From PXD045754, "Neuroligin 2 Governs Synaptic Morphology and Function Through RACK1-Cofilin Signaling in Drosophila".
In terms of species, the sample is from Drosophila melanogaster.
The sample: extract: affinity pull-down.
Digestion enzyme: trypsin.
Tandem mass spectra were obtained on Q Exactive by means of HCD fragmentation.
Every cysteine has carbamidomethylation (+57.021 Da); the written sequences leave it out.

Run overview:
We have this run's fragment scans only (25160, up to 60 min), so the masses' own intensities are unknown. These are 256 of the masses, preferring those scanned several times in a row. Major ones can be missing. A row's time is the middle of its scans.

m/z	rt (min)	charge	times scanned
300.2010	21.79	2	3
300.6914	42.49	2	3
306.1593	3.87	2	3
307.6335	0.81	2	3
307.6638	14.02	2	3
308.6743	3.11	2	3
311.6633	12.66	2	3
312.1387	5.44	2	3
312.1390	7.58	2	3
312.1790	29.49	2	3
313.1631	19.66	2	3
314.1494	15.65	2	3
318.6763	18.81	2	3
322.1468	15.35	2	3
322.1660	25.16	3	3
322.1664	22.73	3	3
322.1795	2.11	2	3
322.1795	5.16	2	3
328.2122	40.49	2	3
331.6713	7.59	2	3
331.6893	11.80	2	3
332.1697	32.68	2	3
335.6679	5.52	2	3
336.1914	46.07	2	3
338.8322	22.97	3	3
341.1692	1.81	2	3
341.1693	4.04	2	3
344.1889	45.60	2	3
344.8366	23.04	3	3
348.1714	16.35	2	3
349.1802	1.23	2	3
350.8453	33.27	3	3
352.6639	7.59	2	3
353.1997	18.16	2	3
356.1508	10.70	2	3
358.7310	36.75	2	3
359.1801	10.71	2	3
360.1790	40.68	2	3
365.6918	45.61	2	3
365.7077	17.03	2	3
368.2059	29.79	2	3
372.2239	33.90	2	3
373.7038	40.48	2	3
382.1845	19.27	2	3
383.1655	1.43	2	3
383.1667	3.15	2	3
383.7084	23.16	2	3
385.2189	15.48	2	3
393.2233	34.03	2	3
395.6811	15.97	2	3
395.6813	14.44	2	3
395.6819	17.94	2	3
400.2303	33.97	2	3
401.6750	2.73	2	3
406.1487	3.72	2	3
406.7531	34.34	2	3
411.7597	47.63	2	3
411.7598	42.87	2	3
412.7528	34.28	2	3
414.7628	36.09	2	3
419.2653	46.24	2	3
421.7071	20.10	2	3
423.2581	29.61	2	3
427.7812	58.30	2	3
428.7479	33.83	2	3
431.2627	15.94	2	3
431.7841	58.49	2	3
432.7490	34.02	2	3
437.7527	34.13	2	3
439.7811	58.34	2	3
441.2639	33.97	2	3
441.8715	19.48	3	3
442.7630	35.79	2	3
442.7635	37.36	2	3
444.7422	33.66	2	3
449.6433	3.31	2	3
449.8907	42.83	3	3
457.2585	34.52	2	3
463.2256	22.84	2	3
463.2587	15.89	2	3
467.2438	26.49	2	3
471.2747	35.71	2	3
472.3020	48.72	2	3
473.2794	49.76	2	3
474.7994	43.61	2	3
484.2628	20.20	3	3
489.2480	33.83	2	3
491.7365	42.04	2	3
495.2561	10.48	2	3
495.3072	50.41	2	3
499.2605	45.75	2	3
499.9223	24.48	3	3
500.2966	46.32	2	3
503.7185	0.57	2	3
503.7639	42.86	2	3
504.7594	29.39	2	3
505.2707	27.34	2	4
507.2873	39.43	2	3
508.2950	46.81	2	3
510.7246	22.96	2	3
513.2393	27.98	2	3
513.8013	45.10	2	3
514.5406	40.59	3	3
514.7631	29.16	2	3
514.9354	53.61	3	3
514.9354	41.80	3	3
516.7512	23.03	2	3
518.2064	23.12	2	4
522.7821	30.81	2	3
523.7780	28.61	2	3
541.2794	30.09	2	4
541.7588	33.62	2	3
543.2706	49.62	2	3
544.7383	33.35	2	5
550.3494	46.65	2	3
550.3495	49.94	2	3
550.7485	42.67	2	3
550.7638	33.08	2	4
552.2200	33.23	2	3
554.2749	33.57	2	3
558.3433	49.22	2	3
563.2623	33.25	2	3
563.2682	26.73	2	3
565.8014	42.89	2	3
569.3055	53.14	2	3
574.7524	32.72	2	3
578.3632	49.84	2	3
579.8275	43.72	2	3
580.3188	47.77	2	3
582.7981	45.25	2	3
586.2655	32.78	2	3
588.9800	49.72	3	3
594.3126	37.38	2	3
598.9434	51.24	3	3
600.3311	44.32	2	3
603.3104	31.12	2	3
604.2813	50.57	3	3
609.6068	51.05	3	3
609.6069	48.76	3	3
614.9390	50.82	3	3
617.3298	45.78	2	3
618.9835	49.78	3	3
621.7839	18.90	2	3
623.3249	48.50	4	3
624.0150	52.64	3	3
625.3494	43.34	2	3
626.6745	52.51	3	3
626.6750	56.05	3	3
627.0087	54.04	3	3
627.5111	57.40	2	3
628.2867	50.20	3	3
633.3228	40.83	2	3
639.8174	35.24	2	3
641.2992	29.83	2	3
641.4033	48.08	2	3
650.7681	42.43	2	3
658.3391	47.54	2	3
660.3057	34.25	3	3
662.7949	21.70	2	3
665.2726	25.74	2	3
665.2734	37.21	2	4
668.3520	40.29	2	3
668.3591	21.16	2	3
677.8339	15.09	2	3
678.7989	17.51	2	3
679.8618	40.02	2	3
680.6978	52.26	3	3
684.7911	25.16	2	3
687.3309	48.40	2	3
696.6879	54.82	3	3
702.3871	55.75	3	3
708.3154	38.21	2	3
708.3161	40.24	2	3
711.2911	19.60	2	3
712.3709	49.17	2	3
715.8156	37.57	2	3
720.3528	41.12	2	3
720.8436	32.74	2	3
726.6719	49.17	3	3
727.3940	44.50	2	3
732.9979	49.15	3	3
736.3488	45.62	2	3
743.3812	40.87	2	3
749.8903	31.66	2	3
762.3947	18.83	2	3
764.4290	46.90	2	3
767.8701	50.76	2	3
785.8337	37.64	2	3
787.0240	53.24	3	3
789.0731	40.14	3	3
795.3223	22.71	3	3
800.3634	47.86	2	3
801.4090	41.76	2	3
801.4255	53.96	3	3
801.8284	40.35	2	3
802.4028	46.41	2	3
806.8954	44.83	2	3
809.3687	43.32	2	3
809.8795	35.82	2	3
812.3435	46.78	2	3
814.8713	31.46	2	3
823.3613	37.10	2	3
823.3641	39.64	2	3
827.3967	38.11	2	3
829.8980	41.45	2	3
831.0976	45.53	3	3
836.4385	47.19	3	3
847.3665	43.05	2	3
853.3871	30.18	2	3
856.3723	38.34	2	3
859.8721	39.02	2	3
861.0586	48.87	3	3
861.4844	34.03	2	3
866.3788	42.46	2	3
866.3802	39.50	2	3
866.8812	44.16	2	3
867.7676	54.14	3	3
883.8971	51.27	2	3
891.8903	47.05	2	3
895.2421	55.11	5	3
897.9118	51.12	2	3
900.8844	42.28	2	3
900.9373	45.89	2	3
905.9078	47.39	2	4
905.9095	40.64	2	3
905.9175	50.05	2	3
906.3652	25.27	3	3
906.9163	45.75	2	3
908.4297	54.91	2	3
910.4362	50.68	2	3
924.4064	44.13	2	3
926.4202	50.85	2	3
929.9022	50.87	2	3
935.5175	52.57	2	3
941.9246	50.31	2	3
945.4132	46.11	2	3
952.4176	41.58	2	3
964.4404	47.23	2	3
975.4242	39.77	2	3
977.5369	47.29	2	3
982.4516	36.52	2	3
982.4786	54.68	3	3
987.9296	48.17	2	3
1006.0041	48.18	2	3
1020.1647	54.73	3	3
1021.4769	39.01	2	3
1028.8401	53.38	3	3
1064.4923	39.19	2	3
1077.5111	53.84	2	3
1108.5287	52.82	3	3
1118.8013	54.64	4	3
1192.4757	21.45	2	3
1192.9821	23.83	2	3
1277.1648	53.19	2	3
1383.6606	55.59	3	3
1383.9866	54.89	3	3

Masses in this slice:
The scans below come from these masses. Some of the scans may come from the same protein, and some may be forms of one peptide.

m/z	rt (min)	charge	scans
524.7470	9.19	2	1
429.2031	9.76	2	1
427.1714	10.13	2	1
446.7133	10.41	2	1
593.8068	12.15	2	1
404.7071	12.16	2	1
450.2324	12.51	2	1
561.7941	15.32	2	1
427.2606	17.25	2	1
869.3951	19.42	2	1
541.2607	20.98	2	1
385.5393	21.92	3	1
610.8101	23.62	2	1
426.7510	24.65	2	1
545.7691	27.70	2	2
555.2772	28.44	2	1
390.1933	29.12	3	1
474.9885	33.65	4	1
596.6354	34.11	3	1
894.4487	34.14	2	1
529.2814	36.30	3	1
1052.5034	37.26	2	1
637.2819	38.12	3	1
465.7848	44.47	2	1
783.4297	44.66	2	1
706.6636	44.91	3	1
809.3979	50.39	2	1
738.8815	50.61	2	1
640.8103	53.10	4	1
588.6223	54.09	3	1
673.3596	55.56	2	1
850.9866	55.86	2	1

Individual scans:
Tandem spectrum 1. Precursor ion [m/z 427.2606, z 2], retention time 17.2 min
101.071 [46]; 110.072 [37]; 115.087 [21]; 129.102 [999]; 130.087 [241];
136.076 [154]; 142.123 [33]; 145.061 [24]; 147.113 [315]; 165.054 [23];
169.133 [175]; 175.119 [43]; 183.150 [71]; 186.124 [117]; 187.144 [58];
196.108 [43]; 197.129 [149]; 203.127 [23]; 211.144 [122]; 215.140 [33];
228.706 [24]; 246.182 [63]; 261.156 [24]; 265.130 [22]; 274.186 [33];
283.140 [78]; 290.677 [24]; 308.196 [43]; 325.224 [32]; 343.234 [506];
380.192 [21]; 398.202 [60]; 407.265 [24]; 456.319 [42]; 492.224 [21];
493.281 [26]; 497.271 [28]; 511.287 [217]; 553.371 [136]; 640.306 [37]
Interpreted peaks: y(1)-H2O at 129.102; y(1)-NH3 at 130.087; a(2) at 145.061; y(1) at 147.113; internal PV-CO at 169.133; internal PL-CO at 183.150; internal GK at 186.124; internal PV at 197.129; internal PL at 211.144; y(2) at 246.182; b(3)-H2O at 283.140; internal PLP at 308.196; y(3)-H2O at 325.224; y(3) at 343.234; b(4)-H2O at 380.192; b(4) at 398.202; internal PLPV at 407.265; y(4) at 456.319; b(5)-H2O at 493.281; b(5) at 511.287; y(5) at 553.371
Candidates, best first:
  DGKPLPVK - 99%

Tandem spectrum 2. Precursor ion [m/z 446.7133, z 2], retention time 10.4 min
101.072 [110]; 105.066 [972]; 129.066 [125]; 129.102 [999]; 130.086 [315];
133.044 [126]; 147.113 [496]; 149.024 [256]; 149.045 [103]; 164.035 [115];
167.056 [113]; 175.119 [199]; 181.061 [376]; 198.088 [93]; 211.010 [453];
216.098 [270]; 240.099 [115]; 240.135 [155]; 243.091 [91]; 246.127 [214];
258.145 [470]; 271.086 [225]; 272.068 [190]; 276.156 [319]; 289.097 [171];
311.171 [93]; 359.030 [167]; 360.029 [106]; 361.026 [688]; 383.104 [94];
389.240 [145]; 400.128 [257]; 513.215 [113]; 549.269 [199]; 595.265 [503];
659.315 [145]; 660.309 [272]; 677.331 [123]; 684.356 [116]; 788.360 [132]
Interpreted peaks: immonium Q at 101.072; y(1)-H2O at 129.102; y(1)-NH3 at 130.086; immonium C(cam) at 133.044; y(1) at 147.113; b(2)-H2O at 198.088; b(2) at 216.098; y(2)-H2O at 258.145; y(2) at 276.156; y(3) at 389.240; y(4) at 549.269; y(5)-H2O at 659.315; y(5)-NH3 at 660.309; y(5) at 677.331; y(6)-NH3 at 788.360
Candidates, best first:
  SQQCIEK - 98%

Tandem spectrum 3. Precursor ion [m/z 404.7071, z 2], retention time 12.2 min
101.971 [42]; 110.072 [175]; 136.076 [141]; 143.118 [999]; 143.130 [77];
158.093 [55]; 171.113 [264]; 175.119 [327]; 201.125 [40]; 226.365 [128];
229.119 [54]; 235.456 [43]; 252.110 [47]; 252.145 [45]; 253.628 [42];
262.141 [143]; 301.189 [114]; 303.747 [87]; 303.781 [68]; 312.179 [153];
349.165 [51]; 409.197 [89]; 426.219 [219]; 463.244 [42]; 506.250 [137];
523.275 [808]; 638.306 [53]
Interpreted peaks: immonium H at 110.072; a(2) at 143.118; y(1)-NH3 at 158.093; b(2) at 171.113; y(1) at 175.119; internal LD-CO at 201.125; internal LD at 229.119; internal NH at 252.110; y(4)-NH3^2 at 253.628; y(4)^2 at 262.141; y(2) at 312.179; internal PNH at 349.165; y(3)-NH3 at 409.197; y(3) at 426.219; y(4)-NH3 at 506.250; y(4) at 523.275; y(5) at 638.306
Candidates, best first:
  GLDPNHR - 99%

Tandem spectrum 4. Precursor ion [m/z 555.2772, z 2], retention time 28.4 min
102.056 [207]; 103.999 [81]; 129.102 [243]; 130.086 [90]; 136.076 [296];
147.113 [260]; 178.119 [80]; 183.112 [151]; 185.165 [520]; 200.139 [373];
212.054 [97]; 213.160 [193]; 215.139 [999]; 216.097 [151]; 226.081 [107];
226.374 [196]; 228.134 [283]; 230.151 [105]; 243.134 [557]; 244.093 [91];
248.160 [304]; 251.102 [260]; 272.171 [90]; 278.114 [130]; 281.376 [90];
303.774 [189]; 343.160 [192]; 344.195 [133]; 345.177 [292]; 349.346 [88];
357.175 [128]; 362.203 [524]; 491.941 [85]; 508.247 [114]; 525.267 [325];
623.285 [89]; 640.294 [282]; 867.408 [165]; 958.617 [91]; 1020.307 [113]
Interpreted peaks: immonium E at 102.056; y(1)-H2O at 129.102; y(1)-NH3 at 130.086; immonium Y at 136.076; y(1) at 147.113; internal NI-CO at 200.139; a(2) at 215.139; internal NT at 216.097; internal EN-H2O at 226.081; internal NI at 228.134; y(2)-H2O at 230.151; b(2) at 243.134; internal EN at 244.093; y(2) at 248.160; internal YN at 278.114; internal NID at 343.160; y(3)-H2O at 344.195; y(3)-NH3 at 345.177; b(3) at 357.175; y(3) at 362.203; y(4) at 525.267; y(5) at 640.294
Candidates, best first:
  LENIDYNTK - 99%

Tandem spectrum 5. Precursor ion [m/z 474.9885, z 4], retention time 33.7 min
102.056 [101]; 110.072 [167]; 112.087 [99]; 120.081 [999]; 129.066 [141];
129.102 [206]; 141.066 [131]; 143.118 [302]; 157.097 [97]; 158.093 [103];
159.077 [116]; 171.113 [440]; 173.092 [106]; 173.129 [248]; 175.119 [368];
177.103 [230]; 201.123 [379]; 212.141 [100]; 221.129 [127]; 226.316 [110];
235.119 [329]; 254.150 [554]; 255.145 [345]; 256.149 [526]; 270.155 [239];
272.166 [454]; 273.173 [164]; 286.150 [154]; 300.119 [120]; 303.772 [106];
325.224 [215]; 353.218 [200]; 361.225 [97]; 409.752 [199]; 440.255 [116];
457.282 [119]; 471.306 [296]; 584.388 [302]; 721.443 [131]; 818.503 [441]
Interpreted peaks: immonium E at 102.056; immonium H at 110.072; immonium R-NH3 at 112.087; immonium F at 120.081; b(2) at 129.066; y(1)-NH3 at 158.093; internal AT at 173.092; y(1) at 175.119; internal PH at 235.119; y(2)-NH3 at 255.145; y(2) at 272.166; internal SDP at 300.119; y(6)^2 at 361.225; y(7)^2 at 409.752; y(4) at 471.306; y(5) at 584.388; y(6) at 721.443; y(7) at 818.503
Candidates, best first:
  AGFSDPSDATEPHLAKPR via the M+1 peak - 90%

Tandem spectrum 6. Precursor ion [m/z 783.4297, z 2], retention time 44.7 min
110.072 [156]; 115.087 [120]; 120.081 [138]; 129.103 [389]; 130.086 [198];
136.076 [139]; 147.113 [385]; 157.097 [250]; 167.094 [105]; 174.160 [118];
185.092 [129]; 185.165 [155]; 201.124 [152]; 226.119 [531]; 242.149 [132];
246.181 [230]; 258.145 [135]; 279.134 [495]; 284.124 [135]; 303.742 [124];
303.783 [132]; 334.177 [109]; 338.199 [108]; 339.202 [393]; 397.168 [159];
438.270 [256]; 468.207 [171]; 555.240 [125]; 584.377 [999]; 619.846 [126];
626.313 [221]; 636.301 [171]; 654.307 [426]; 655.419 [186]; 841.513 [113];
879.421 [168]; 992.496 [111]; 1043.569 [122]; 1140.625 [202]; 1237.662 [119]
Interpreted peaks: y(1)-H2O at 129.103; y(1)-NH3 at 130.086; y(1) at 147.113; b(3) at 242.149; y(2) at 246.181; internal GLS at 258.145; internal PQI at 339.202; internal PPSD at 397.168; internal VPQI at 438.270; internal PPSDA at 468.207; internal PPSDAS at 555.240; y(5) at 584.377; y(8) at 841.513; y(10) at 1043.569; y(11) at 1140.625
Candidates, best first:
  AGLSPPSDASVPQIVK - 99%

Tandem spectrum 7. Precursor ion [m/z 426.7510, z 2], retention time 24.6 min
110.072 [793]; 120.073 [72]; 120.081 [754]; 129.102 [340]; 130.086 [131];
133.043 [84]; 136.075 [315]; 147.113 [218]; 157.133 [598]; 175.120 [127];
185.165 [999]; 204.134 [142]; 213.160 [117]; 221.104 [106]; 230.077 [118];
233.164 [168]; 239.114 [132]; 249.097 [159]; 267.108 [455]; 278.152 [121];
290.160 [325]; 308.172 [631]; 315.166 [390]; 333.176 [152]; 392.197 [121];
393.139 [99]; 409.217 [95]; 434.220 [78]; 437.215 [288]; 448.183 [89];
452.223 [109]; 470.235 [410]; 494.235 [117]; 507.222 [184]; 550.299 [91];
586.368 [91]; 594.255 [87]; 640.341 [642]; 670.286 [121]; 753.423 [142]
Interpreted peaks: immonium H at 110.072; y(1)-H2O at 129.102; y(1)-NH3 at 130.086; y(1) at 147.113; a(2) at 185.165; y(2) at 204.134; b(2) at 213.160; internal HE-CO at 239.114; internal HE-H2O at 249.097; internal HE at 267.108; internal GLH at 308.172; y(3)-H2O at 315.166; y(3) at 333.176; internal GLHE at 437.215; y(4)-H2O at 452.223; y(4) at 470.235; y(6) at 640.341; y(7) at 753.423
Candidates, best first:
  VIGLHEGK - 99%

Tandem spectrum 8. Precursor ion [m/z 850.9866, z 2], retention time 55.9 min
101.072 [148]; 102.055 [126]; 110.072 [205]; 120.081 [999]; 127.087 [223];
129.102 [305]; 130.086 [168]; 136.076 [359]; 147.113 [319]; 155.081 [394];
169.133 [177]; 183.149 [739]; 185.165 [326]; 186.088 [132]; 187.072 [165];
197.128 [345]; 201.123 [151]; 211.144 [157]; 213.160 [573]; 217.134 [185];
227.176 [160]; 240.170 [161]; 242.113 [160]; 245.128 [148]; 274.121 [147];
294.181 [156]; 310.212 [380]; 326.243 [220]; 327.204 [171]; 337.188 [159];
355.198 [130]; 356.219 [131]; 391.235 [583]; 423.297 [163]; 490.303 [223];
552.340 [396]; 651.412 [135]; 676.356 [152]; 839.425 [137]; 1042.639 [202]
Interpreted peaks: immonium E at 102.055; immonium F at 120.081; y(1)-H2O at 129.102; y(1)-NH3 at 130.086; y(1) at 147.113; internal SGP at 242.113; b(3)-H2O at 274.121; y(2) at 294.181; internal PVL at 310.212; internal VLL at 326.243; internal SGPI at 355.198; internal LLE at 356.219; y(3) at 391.235; internal PVLL at 423.297; y(4) at 490.303; internal PVLLE at 552.340; internal PVLLEV at 651.412
Candidates, best first:
  FSGPISAPVLLEVPFK - 90%

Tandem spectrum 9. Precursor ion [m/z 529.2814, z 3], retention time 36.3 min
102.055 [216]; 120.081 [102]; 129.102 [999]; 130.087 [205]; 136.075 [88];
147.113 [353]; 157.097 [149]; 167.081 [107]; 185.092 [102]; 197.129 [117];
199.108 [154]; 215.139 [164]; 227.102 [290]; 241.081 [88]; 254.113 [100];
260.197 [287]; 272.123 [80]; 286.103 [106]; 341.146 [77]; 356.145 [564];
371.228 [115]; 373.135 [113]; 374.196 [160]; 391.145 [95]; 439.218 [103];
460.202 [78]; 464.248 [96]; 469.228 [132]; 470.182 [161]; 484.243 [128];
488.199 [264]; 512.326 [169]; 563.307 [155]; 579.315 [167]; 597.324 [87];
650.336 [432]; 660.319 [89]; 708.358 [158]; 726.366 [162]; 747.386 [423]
Interpreted peaks: a(1) at 102.055; y(1)-H2O at 129.102; y(1)-NH3 at 130.087; y(1) at 147.113; internal PS-CO at 157.097; internal PS-H2O at 167.081; internal PS at 185.092; internal PE-CO at 199.108; a(2) at 215.139; internal PE at 227.102; internal PSS-H2O at 254.113; y(2) at 260.197; internal PSS at 272.123; internal PEE at 356.145; b(3) at 371.228; y(7)^2 at 374.196; internal SSSE at 391.145; internal PEEL at 469.228; internal KPEE at 484.243; internal PSSSE at 488.199; y(5) at 563.307; b(5)-H2O at 579.315; b(5) at 597.324; y(6) at 650.336; b(6)-H2O at 708.358; b(6) at 726.366; y(7) at 747.386
Candidates, best first:
  ELKPEELPSSSEIK - 99%

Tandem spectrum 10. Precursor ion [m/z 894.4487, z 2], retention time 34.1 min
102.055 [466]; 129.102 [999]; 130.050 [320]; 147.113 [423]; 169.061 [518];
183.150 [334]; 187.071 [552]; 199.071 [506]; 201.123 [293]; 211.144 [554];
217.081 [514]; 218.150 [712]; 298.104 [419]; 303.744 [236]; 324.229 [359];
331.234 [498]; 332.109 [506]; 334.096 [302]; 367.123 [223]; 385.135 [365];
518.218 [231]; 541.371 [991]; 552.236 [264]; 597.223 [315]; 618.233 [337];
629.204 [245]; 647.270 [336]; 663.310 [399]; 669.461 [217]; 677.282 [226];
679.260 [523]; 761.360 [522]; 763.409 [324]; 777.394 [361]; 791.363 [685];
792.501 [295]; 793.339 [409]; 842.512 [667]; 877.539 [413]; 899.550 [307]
Interpreted peaks: a(1) at 102.055; y(1)-H2O at 129.102; y(1) at 147.113; b(2)-H2O at 169.061; b(2) at 187.071; y(2)-NH3 at 201.123; y(2) at 218.150; b(3)-H2O at 298.104; internal PII at 324.229; y(3) at 331.234; internal SED at 332.109; b(4)-H2O at 385.135; y(5) at 541.371; b(6)-H2O at 629.204; y(6) at 669.461; y(8) at 899.550
Candidates, best first:
  EGESEDLETEKPIIAK - 90%

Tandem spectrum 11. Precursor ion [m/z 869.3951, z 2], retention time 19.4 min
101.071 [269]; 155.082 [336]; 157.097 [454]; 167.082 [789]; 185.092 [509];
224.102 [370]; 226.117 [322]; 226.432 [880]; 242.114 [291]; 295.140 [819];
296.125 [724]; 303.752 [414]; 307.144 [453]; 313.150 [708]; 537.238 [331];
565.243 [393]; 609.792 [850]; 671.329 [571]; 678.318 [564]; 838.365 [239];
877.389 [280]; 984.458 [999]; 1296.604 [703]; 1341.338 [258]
Interpreted peaks: a(2) at 101.071; internal GPS-H2O at 224.102; b(3) at 226.117; internal GPS at 242.114; b(4)-H2O at 295.140; y(2) at 307.144; b(4) at 313.150; y(5) at 671.329; internal PTDNHL at 678.318; y(8) at 984.458; y(11) at 1296.604
Candidates, best first:
  AGPSEPSQPTDNHLCK - 90%

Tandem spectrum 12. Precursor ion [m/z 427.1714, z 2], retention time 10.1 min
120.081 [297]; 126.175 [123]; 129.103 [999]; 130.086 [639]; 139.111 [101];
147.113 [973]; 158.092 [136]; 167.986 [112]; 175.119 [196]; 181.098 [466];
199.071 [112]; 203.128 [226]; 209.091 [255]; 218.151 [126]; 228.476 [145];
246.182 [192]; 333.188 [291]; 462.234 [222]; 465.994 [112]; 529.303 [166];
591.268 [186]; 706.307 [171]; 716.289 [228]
Interpreted peaks: y(1)-NH3 at 158.092; y(1) at 175.119; b(2)-CH4SO at 199.071; y(3) at 333.188; y(4) at 462.234; y(5) at 591.268; y(6) at 706.307
Candidates, best first:
  M[+15.9949]DEETGR - 99%

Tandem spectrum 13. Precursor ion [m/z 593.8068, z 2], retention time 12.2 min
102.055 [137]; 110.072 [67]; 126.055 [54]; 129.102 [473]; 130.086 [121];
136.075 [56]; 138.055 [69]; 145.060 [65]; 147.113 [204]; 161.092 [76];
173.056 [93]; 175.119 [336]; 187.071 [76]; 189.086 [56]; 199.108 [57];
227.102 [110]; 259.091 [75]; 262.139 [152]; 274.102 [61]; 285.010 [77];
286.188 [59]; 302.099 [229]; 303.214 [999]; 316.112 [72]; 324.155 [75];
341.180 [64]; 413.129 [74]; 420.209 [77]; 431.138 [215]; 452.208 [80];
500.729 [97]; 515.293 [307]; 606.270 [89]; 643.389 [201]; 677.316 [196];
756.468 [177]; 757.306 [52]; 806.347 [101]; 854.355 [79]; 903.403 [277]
Interpreted peaks: immonium E at 102.055; a(2) at 145.060; b(2) at 173.056; y(1) at 175.119; internal GE at 187.071; internal EE at 259.091; a(3) at 274.102; y(2)-NH3 at 286.188; b(3) at 302.099; y(2) at 303.214; internal GEE at 316.112; internal KPD at 341.180; b(4)-H2O at 413.129; b(4) at 431.138; y(4) at 515.293; y(5) at 643.389; y(6) at 756.468
Candidates, best first:
  N[+0.9840]GEEIKPDKR - 98%

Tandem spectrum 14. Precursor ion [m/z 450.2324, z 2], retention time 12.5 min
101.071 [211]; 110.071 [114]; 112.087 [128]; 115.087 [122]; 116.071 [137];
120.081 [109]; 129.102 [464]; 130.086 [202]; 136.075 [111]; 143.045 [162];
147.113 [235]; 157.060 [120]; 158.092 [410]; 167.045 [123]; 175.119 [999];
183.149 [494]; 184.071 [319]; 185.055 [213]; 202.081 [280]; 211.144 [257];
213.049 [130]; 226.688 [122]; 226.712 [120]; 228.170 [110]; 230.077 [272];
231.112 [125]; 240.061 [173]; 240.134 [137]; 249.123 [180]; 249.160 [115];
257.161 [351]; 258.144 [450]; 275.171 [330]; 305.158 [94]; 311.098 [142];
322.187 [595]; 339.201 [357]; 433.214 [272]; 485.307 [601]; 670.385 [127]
Interpreted peaks: immonium Q at 101.071; y(1)-H2O at 129.102; y(1)-NH3 at 130.086; y(1) at 147.113; a(2) at 202.081; b(2)-NH3 at 213.049; b(2) at 230.077; y(2)-H2O at 257.161; y(2)-NH3 at 258.144; y(2) at 275.171; internal PIQ at 339.201; y(4) at 485.307; y(7) at 670.385
Candidates, best first:
  NDGGAPIQK - 98%

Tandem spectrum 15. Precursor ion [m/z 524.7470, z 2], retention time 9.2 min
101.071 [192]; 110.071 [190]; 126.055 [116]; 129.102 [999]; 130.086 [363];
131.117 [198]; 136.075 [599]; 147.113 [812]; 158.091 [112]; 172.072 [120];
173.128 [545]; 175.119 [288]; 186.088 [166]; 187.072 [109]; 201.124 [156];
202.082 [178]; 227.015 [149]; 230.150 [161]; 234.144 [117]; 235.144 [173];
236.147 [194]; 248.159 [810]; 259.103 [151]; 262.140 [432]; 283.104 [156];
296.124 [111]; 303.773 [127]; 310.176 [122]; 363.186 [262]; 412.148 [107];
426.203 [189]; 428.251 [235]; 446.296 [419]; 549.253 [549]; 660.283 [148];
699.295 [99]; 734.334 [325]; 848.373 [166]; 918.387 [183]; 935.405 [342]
Interpreted peaks: immonium Q at 101.071; y(1)-H2O at 129.102; y(1)-NH3 at 130.086; y(1) at 147.113; internal GQ-CO at 158.091; internal NG at 172.072; a(2) at 173.128; internal GQ at 186.088; internal GE at 187.072; b(2) at 201.124; internal SN at 202.082; y(2)-H2O at 230.150; y(2) at 248.159; internal SNG at 259.103; y(3) at 363.186; y(5) at 549.253; y(6)-NH3 at 660.283; y(7) at 734.334; y(8) at 848.373; y(9)-NH3 at 918.387; y(9) at 935.405
Candidates, best first:
  ISNGQGEDTK - 99%

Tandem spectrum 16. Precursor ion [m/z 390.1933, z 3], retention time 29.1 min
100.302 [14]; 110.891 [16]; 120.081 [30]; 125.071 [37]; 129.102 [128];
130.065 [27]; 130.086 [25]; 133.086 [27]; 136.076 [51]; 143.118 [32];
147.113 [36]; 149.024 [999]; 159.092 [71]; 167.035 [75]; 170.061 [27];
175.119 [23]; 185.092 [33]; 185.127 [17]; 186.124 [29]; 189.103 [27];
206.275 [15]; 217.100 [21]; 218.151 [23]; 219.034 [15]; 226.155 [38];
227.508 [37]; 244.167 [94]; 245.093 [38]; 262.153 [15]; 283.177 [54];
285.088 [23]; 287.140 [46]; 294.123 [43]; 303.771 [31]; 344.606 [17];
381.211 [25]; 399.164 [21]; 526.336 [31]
Interpreted peaks: y(1)-H2O at 129.102; y(1)-NH3 at 130.086; y(1) at 147.113; immonium W at 159.092; a(2) at 185.092; y(2)-H2O at 226.155; y(2) at 244.167; b(3) at 399.164; y(5) at 526.336
Candidates, best first:
  DPWDEPGKPK - 70%

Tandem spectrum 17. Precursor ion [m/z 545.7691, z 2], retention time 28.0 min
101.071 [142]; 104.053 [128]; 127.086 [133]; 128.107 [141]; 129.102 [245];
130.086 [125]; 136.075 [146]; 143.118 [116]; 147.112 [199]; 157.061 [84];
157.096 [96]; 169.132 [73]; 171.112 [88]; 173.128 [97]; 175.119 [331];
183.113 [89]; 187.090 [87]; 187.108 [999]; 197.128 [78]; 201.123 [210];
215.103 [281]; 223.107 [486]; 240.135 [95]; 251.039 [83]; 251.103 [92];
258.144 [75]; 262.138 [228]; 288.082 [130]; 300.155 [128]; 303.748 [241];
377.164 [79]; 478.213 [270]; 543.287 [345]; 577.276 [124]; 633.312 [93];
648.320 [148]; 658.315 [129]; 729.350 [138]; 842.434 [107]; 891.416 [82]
Interpreted peaks: y(1)-H2O at 129.102; y(1)-NH3 at 130.086; y(1) at 147.112; a(2) at 187.108; b(2) at 215.103; y(2) at 262.138; internal EVA at 300.155; y(3) at 377.164; y(4) at 478.213; y(5) at 577.276; y(6) at 648.320
Candidates, best first:
  DVEVAVTDDK - 99%

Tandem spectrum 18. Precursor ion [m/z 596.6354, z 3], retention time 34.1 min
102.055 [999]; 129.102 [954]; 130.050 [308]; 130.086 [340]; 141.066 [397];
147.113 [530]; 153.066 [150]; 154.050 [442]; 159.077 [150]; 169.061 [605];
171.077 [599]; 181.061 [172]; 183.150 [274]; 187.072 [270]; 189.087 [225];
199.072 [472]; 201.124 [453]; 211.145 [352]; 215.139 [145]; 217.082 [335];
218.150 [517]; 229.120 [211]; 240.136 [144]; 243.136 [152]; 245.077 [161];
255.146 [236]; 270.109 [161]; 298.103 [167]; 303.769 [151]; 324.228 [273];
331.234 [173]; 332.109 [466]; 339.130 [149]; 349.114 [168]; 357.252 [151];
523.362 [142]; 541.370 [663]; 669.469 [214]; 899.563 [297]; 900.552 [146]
Same neutral mass as scan 10, in a different charge state and at about the same time. Recurring here: that scan's b(2), y(1), y(2), y(3), y(5), y(6) and y(8).
Interpreted peaks: a(1) at 102.055; y(1)-H2O at 129.102; y(1)-NH3 at 130.086; y(1) at 147.113; a(2) at 159.077; b(2)-H2O at 169.061; internal PI-CO at 183.150; b(2) at 187.072; internal ES-CO at 189.087; internal ES-H2O at 199.072; y(2)-NH3 at 201.124; internal PI at 211.145; internal LE-CO at 215.139; internal ES at 217.082; y(2) at 218.150; internal DL at 229.120; internal LE at 243.136; internal ED at 245.077; b(3)-H2O at 298.103; internal PII at 324.228; y(3) at 331.234; internal SED at 332.109; y(5) at 541.370; y(6) at 669.469; y(8) at 899.563
Candidates, best first:
  EGESEDLETEKPIIAK - 90%

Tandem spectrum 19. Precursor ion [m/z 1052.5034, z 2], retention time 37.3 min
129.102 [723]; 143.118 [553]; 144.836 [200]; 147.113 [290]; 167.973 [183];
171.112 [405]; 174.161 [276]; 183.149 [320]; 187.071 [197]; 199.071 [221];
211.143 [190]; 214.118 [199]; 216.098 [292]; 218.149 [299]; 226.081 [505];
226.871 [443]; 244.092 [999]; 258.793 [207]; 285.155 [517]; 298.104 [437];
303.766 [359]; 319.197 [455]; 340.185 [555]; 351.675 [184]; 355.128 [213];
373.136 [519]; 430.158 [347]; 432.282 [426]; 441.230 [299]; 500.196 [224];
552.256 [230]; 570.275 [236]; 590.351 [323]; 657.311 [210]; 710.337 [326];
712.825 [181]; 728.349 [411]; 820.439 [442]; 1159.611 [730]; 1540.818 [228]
Interpreted peaks: y(1)-H2O at 129.102; a(2) at 143.118; y(1) at 147.113; b(2) at 171.112; y(2) at 218.149; b(3) at 285.155; y(3) at 319.197; internal EPL at 340.185; internal NEE at 373.136; internal NEEG at 430.158; y(4) at 432.282; internal PLET at 441.230; internal PLETE at 570.275; y(6) at 590.351; internal PLETES at 657.311; y(8) at 820.439; y(11) at 1159.611
Candidates, best first:
  AVNEEGESEPLETESAITAK - 90%

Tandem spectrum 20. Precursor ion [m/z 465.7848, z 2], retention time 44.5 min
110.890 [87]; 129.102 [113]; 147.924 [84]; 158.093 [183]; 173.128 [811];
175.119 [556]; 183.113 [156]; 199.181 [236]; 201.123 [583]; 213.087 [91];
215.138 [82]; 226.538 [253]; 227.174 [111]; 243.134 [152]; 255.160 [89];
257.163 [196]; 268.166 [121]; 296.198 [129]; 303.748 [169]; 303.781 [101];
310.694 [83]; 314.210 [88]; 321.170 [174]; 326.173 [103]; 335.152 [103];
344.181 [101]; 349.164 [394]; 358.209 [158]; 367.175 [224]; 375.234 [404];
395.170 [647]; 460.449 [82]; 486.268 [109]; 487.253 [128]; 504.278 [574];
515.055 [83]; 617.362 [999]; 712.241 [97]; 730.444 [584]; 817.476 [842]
Interpreted peaks: y(1)-NH3 at 158.093; a(2) at 173.128; y(1) at 175.119; b(2)-H2O at 183.113; internal II-CO at 199.181; b(2) at 201.123; internal IE-CO at 215.138; internal II at 227.174; internal IE at 243.134; y(2)-NH3 at 257.163; b(3)-H2O at 296.198; b(3) at 314.210; internal IET-H2O at 326.173; internal IET at 344.181; y(3)-NH3 at 358.209; y(3) at 375.234; y(4)-H2O at 486.268; y(4)-NH3 at 487.253; y(4) at 504.278; y(5) at 617.362; y(6) at 730.444; y(7) at 817.476
Candidates, best first:
  ISIIETVR - 99%

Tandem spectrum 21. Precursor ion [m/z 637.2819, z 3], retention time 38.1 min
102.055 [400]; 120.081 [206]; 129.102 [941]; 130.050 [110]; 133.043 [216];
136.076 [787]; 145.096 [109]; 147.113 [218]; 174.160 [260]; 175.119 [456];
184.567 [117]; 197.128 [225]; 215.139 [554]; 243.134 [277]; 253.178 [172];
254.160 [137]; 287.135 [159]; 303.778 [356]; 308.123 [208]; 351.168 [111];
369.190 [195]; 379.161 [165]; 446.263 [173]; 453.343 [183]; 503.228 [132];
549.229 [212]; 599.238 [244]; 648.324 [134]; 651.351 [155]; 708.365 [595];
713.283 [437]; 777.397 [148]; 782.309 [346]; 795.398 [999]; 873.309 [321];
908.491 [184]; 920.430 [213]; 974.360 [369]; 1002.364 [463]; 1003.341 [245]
Interpreted peaks: immonium E at 102.055; immonium C(cam) at 133.043; immonium Y at 136.076; y(1) at 175.119; internal EI-CO at 215.139; internal EI at 243.134; b(2) at 254.160; y(2)-NH3 at 287.135; internal SGY at 308.123; b(3) at 369.190; internal SGYA at 379.161; b(10)-H2O^2 at 549.229; b(5) at 599.238; y(5) at 651.351; y(6) at 708.365; b(7) at 713.283; y(7)-H2O at 777.397; y(7) at 795.398; b(8) at 873.309; y(8) at 908.491; a(9) at 974.360; b(9) at 1002.364
Candidates, best first:
  RPDDDGGCEISGYALER - 99%

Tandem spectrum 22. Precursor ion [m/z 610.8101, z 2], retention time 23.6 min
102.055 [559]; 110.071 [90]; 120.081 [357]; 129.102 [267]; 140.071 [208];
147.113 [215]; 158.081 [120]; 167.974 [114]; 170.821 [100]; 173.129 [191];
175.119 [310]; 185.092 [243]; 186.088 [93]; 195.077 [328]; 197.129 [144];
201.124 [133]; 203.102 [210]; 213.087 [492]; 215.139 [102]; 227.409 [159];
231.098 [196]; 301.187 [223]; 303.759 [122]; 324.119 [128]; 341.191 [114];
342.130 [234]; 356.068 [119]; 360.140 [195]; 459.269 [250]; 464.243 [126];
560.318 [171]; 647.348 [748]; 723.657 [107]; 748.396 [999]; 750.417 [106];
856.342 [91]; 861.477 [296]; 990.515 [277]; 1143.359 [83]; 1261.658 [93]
Interpreted peaks: a(1) at 102.055; y(1) at 175.119; internal GQ at 186.088; internal LT-H2O at 197.129; a(2) at 203.102; b(2)-H2O at 213.087; internal LT at 215.139; b(2) at 231.098; b(3)-H2O at 342.130; b(3) at 360.140; y(4) at 459.269; y(5) at 560.318; y(6) at 647.348; y(7) at 748.396; y(8) at 861.477; y(9) at 990.515
Candidates, best first:
  ETELTSTGQVR - 99%

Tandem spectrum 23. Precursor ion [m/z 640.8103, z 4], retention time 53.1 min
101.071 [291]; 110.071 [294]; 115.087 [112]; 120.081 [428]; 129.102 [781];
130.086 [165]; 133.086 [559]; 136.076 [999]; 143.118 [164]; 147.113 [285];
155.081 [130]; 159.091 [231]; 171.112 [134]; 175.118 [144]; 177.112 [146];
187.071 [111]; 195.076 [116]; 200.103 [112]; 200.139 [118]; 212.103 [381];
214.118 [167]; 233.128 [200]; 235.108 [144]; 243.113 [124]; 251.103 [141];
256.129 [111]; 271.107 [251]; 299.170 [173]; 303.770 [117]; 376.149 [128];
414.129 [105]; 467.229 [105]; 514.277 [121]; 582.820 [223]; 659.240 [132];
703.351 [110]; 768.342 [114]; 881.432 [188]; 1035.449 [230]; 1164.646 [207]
Interpreted peaks: immonium H at 110.071; y(1)-H2O at 129.102; y(1)-NH3 at 130.086; immonium Y at 136.076; y(1) at 147.113; b(2)-NH3 at 195.076; b(2) at 212.103; internal PGT at 256.129; internal PYD at 376.149; y(4) at 514.277; y(8) at 1035.449
Candidates, best first:
  NPYDAASKPGTPNIVDYNEHMVK - 60%

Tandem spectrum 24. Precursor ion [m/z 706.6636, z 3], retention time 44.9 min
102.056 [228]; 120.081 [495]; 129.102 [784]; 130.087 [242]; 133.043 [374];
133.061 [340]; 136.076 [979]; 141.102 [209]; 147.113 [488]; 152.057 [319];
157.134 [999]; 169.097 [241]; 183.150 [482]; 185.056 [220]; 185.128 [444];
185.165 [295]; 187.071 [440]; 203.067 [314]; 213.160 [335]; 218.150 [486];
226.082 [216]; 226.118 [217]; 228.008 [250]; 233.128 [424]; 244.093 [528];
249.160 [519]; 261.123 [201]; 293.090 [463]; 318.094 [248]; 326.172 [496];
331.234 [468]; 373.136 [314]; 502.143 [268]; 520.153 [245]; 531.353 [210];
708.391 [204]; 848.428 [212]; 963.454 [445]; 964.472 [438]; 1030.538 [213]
Interpreted peaks: immonium E at 102.056; y(1)-H2O at 129.102; y(1)-NH3 at 130.087; y(1) at 147.113; a(2) at 157.134; b(2) at 185.128; y(2) at 218.150; internal DSD at 318.094; internal DPL at 326.172; y(3) at 331.234; internal NEE at 373.136; y(5) at 531.353; y(8) at 848.428
Candidates, best first:
  AINEEGESDPLDSDDSIIAK - 90%

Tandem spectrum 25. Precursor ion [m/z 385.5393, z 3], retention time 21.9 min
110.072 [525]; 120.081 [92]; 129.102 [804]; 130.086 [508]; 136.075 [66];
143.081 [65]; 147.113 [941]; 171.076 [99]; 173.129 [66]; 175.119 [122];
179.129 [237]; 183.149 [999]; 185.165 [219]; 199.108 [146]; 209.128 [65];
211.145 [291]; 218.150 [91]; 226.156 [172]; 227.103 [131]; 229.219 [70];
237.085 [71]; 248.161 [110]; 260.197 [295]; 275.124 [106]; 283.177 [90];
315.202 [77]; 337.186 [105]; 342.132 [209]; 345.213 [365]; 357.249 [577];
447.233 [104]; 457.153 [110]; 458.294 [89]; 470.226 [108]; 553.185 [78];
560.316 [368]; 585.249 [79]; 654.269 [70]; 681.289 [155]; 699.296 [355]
Interpreted peaks: y(1)-H2O at 129.102; y(1)-NH3 at 130.086; y(1) at 147.113; y(3)^2 at 179.129; internal PI-CO at 183.149; b(2)-NH3 at 209.128; internal PI at 211.145; b(2) at 226.156; b(4)-NH3^2 at 227.103; y(2) at 260.197; b(3)-H2O at 337.186; internal PED at 342.132; y(3) at 357.249; b(4) at 470.226; b(5) at 585.249; b(7)-H2O at 681.289; b(7) at 699.296
Candidates, best first:
  KPEDDGGVPIK - 99%

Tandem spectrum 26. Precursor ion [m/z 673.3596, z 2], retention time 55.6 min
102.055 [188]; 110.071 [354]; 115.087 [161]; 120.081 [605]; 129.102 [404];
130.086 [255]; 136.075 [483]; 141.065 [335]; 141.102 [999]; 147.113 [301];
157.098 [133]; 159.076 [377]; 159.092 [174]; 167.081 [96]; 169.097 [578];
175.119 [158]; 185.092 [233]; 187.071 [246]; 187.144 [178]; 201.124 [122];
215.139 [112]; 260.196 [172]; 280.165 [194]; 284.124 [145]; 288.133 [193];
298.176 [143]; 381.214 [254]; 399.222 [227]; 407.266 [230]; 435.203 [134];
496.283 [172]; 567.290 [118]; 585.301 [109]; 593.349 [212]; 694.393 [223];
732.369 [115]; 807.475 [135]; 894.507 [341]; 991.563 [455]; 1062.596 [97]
Interpreted peaks: immonium E at 102.055; immonium F at 120.081; y(1)-H2O at 129.102; y(1)-NH3 at 130.086; internal PA-CO at 141.102; y(1) at 147.113; internal PS-CO at 157.098; a(2) at 159.076; immonium W at 159.092; internal PS-H2O at 167.081; internal PA at 169.097; internal PS at 185.092; b(2) at 187.071; internal LT-CO at 187.144; internal SL at 201.124; internal LT at 215.139; y(2) at 260.196; internal PSL-H2O at 280.165; b(3) at 284.124; internal TW at 288.133; internal PSL at 298.176; internal PSLT at 399.222; y(3) at 407.266; internal TWF at 435.203; y(8)^2 at 496.283; internal PSLTW at 585.301; y(4) at 593.349; y(5) at 694.393; internal PSLTWF at 732.369; y(6) at 807.475; y(7) at 894.507; y(8) at 991.563; y(9) at 1062.596
Candidates, best first:
  GEPAPSLTWFLK - 99%

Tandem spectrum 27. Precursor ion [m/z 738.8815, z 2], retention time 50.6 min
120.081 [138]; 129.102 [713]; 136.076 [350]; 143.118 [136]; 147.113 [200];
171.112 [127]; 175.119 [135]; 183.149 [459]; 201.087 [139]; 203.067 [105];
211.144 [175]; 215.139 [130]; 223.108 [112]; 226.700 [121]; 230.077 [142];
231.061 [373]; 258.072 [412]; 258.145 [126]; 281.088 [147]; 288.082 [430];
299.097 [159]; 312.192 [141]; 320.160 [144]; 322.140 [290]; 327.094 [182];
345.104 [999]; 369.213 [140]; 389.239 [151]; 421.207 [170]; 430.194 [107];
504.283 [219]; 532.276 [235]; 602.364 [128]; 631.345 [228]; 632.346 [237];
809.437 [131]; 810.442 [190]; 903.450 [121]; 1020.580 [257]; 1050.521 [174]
Interpreted peaks: y(1)-H2O at 129.102; immonium Y at 136.076; y(1) at 147.113; a(2) at 203.067; internal DGG at 230.077; b(2) at 231.061; y(2)-H2O at 258.145; b(3) at 288.082; internal PIT at 312.192; internal GYV at 320.160; internal TGY at 322.140; b(4)-H2O at 327.094; b(4) at 345.104; internal PITG at 369.213; y(3) at 389.239; internal TGYV at 421.207; internal PITGY at 532.276; internal PITGYV at 631.345; y(7) at 809.437
Candidates, best first:
  DDGGIPITGYVIEK - 90%

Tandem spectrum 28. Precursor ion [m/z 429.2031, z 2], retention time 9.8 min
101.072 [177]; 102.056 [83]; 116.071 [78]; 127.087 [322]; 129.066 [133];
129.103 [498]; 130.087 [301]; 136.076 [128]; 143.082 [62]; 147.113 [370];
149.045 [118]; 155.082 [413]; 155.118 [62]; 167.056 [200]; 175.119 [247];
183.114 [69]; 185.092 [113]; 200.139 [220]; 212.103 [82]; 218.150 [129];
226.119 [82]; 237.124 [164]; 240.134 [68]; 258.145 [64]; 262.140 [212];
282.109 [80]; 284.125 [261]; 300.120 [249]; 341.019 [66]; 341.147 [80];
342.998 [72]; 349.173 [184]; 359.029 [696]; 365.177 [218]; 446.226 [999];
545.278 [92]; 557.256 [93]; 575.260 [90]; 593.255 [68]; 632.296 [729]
Interpreted peaks: a(2) at 101.072; immonium E at 102.056; internal GP-CO at 127.087; b(2) at 129.066; y(1)-H2O at 129.103; y(1)-NH3 at 130.087; y(1) at 147.113; internal GP at 155.082; internal PS at 185.092; internal GPG at 212.103; b(3) at 226.119; y(2) at 262.140; internal PSD-H2O at 282.109; internal PGE at 284.125; internal PSD at 300.120; internal GPGE at 341.147; y(3) at 349.173; y(7)^2 at 365.177; y(4) at 446.226; y(5)-H2O at 557.256; y(6) at 632.296
Candidates, best first:
  AGPGEPSDK - 99%

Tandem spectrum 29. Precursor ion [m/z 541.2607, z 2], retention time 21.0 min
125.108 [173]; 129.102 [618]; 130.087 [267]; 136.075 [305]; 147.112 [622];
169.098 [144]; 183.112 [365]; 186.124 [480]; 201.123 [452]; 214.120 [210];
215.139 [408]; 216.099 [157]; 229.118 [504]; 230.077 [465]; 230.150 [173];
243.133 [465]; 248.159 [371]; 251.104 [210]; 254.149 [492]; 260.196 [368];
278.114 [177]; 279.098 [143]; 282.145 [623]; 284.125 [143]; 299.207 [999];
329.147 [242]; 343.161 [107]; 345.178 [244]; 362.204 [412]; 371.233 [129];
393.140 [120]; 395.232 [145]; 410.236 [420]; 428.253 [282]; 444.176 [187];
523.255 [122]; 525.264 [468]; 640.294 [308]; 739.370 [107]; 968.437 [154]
Interpreted peaks: y(1)-H2O at 129.102; y(1)-NH3 at 130.087; immonium Y at 136.075; y(1) at 147.112; a(2) at 201.123; b(2) at 229.118; y(2)-H2O at 230.150; y(2) at 248.159; internal DNV at 329.147; b(3) at 343.161; y(3)-NH3 at 345.178; y(3) at 362.204; internal DYN at 393.140; y(4) at 525.264; y(5) at 640.294; y(6) at 739.370; y(8) at 968.437
Candidates, best first:
  IDNVDYNTK - 99%

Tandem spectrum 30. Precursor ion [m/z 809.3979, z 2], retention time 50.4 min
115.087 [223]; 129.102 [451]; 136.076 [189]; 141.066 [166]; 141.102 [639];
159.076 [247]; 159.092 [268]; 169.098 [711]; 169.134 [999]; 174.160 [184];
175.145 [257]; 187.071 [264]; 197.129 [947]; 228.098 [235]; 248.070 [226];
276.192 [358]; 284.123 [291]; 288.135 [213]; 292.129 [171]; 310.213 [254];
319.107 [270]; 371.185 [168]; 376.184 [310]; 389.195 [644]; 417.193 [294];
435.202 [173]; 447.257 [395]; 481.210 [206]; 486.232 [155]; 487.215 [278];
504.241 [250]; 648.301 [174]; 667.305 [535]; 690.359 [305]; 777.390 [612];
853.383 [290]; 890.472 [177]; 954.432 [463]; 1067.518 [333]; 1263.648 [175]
Interpreted peaks: y(1)-H2O at 129.102; immonium Y at 136.076; a(2) at 159.076; immonium W at 159.092; b(2) at 187.071; b(3) at 284.123; internal PVI at 310.213; y(3) at 376.184; y(4)-H2O at 486.232; y(4)-NH3 at 487.215; y(4) at 504.241; y(5) at 667.305; y(6) at 853.383; y(7) at 954.432; y(8) at 1067.518; y(10) at 1263.648
Candidates, best first:
  GEPAPVITWYQNDK - 99%

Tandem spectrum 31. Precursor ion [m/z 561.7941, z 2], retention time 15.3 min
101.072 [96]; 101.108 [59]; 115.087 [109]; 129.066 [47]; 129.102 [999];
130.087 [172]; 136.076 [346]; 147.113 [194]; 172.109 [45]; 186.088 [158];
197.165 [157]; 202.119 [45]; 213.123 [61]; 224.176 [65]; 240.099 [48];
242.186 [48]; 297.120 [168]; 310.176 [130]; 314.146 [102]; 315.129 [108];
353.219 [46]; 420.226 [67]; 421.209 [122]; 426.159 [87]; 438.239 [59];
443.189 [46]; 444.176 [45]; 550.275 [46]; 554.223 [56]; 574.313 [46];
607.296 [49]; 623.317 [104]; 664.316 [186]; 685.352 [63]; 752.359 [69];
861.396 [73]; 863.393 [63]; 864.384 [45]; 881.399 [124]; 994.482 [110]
Interpreted peaks: immonium Q at 101.072; a(1) at 101.108; y(1)-H2O at 129.102; y(1)-NH3 at 130.087; immonium Y at 136.076; y(1) at 147.113; b(2)-H2O at 224.176; b(2) at 242.186; internal EGQ-H2O at 297.120; y(2) at 310.176; internal GQQ at 314.146; internal EGQ at 315.129; b(3)-H2O at 353.219; y(3)-H2O at 420.226; y(3)-NH3 at 421.209; y(3) at 438.239; internal EGQQ at 443.189; y(5) at 623.317; b(6) at 685.352; y(6) at 752.359; y(7)-H2O at 863.393; y(7)-NH3 at 864.384; y(7) at 881.399; y(8) at 994.482
Candidates, best first:
  KLEEGQQYK - 99%

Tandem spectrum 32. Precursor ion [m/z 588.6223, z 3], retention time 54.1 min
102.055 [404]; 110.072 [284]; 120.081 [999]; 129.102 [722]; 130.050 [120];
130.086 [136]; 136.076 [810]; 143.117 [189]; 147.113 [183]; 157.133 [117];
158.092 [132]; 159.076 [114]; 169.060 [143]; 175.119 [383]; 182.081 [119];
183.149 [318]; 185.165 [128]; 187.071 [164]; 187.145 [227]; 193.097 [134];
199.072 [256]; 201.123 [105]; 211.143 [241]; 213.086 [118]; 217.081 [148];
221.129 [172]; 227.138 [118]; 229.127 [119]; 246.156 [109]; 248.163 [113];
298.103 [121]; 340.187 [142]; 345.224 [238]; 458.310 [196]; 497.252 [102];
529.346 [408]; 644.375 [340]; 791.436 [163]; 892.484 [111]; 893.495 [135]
Interpreted peaks: a(1) at 102.055; immonium F at 120.081; y(1)-NH3 at 158.092; a(2) at 159.076; b(2)-H2O at 169.060; y(1) at 175.119; internal PL-CO at 183.149; b(2) at 187.071; internal ES-H2O at 199.072; internal PL at 211.143; internal ES at 217.081; y(2)-NH3 at 229.127; y(2) at 246.156; b(3)-H2O at 298.103; internal EPL at 340.187; y(3) at 345.224; y(4) at 458.310; y(5) at 529.346; y(6) at 644.375; y(7) at 791.436; y(8) at 892.484; y(8) M+1 at 893.495
Candidates, best first:
  EGESEPLETFDAIVAR via the M+1 peak - 99%

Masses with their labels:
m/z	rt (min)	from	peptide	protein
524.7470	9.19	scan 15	ISNGQGEDTK	Bent, isoform F (D1YSG0)
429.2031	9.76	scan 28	AGPGEPSDK	Bent, isoform F (D1YSG0)
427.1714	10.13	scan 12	M[+15.9949]DEETGR	Bent, isoform F (D1YSG0)
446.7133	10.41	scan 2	SQQCIEK	Bent, isoform F (D1YSG0)
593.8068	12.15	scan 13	N[+0.9840]GEEIKPDKR	Bent, isoform F (D1YSG0)
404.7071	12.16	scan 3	GLDPNHR	Bent, isoform F (D1YSG0)
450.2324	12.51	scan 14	NDGGAPIQK	Bent, isoform F (D1YSG0)
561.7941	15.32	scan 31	KLEEGQQYK	Bent, isoform F (D1YSG0)
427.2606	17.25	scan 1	DGKPLPVK	Bent, isoform F (D1YSG0)
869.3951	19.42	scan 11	AGPSEPSQPTDNHLCK	Bent, isoform F (D1YSG0)
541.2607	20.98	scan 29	IDNVDYNTK	Bent, isoform F (D1YSG0)
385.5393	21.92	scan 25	KPEDDGGVPIK	Bent, isoform F (D1YSG0)
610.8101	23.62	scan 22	ETELTSTGQVR	Bent, isoform F (D1YSG0)
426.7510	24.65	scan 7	VIGLHEGK	Bent, isoform F (D1YSG0)
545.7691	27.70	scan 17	DVEVAVTDDK	Bent, isoform F (D1YSG0)
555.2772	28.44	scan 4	LENIDYNTK	Bent, isoform F (D1YSG0)
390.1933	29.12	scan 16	DPWDEPGKPK (uncertain)	Bent, isoform F (D1YSG0), if the peptide is right
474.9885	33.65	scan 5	AGFSDPSDATEPHLAKPR via the M+1 peak	Bent, isoform F (D1YSG0)
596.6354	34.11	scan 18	EGESEDLETEKPIIAK	Bent, isoform F (D1YSG0)
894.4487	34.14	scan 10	EGESEDLETEKPIIAK	Bent, isoform F (D1YSG0)
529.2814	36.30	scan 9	ELKPEELPSSSEIK	Bent, isoform F (D1YSG0)
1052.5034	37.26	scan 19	AVNEEGESEPLETESAITAK	Bent, isoform F (D1YSG0)
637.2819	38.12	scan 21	RPDDDGGCEISGYALER	Bent, isoform F (D1YSG0)
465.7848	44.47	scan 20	ISIIETVR	Bent, isoform F (D1YSG0)
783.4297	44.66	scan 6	AGLSPPSDASVPQIVK	Bent, isoform F (D1YSG0)
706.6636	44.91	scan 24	AINEEGESDPLDSDDSIIAK	Bent, isoform F (D1YSG0)
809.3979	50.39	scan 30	GEPAPVITWYQNDK	Bent, isoform F (D1YSG0)
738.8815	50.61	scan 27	DDGGIPITGYVIEK	Bent, isoform F (D1YSG0)
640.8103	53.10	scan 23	NPYDAASKPGTPNIVDYNEHMVK (uncertain)	Bent, isoform F (D1YSG0), if the peptide is right
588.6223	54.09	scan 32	EGESEPLETFDAIVAR via the M+1 peak	Bent, isoform F (D1YSG0)
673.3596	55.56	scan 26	GEPAPSLTWFLK	Bent, isoform F (D1YSG0)
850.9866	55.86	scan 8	FSGPISAPVLLEVPFK	Bent, isoform F (D1YSG0)

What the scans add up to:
- Scans 1, 2, 3, 4, 5, 6, 7, 8, 9, 10, 11, 12, 13, 14, 15, 17, 18, 19, 20, 21, 22, 24, 25, 26, 27, 28, 29, 30, 31 and 32: 29 peptides of Bent, isoform F (bt, D1YSG0). These scans cover residues 1833-1839, 1860-1869, 2013-2028, 2044-2061, 2081-2090, 2283-2291, 2422-2445, 2480-2495, 2581-2596, 2720-2730, 2826-2834, 2881-2896, 2928-2955, 2963-2970, 3076-3095, 3181-3198, 3228-3259, 3322-3335, 3360-3366, 3373-3392, 3461-3469, 3549-3557, 3654-3661 and 3673-3688 of its 8933 residues. Scans 16 and 23 may belong here too.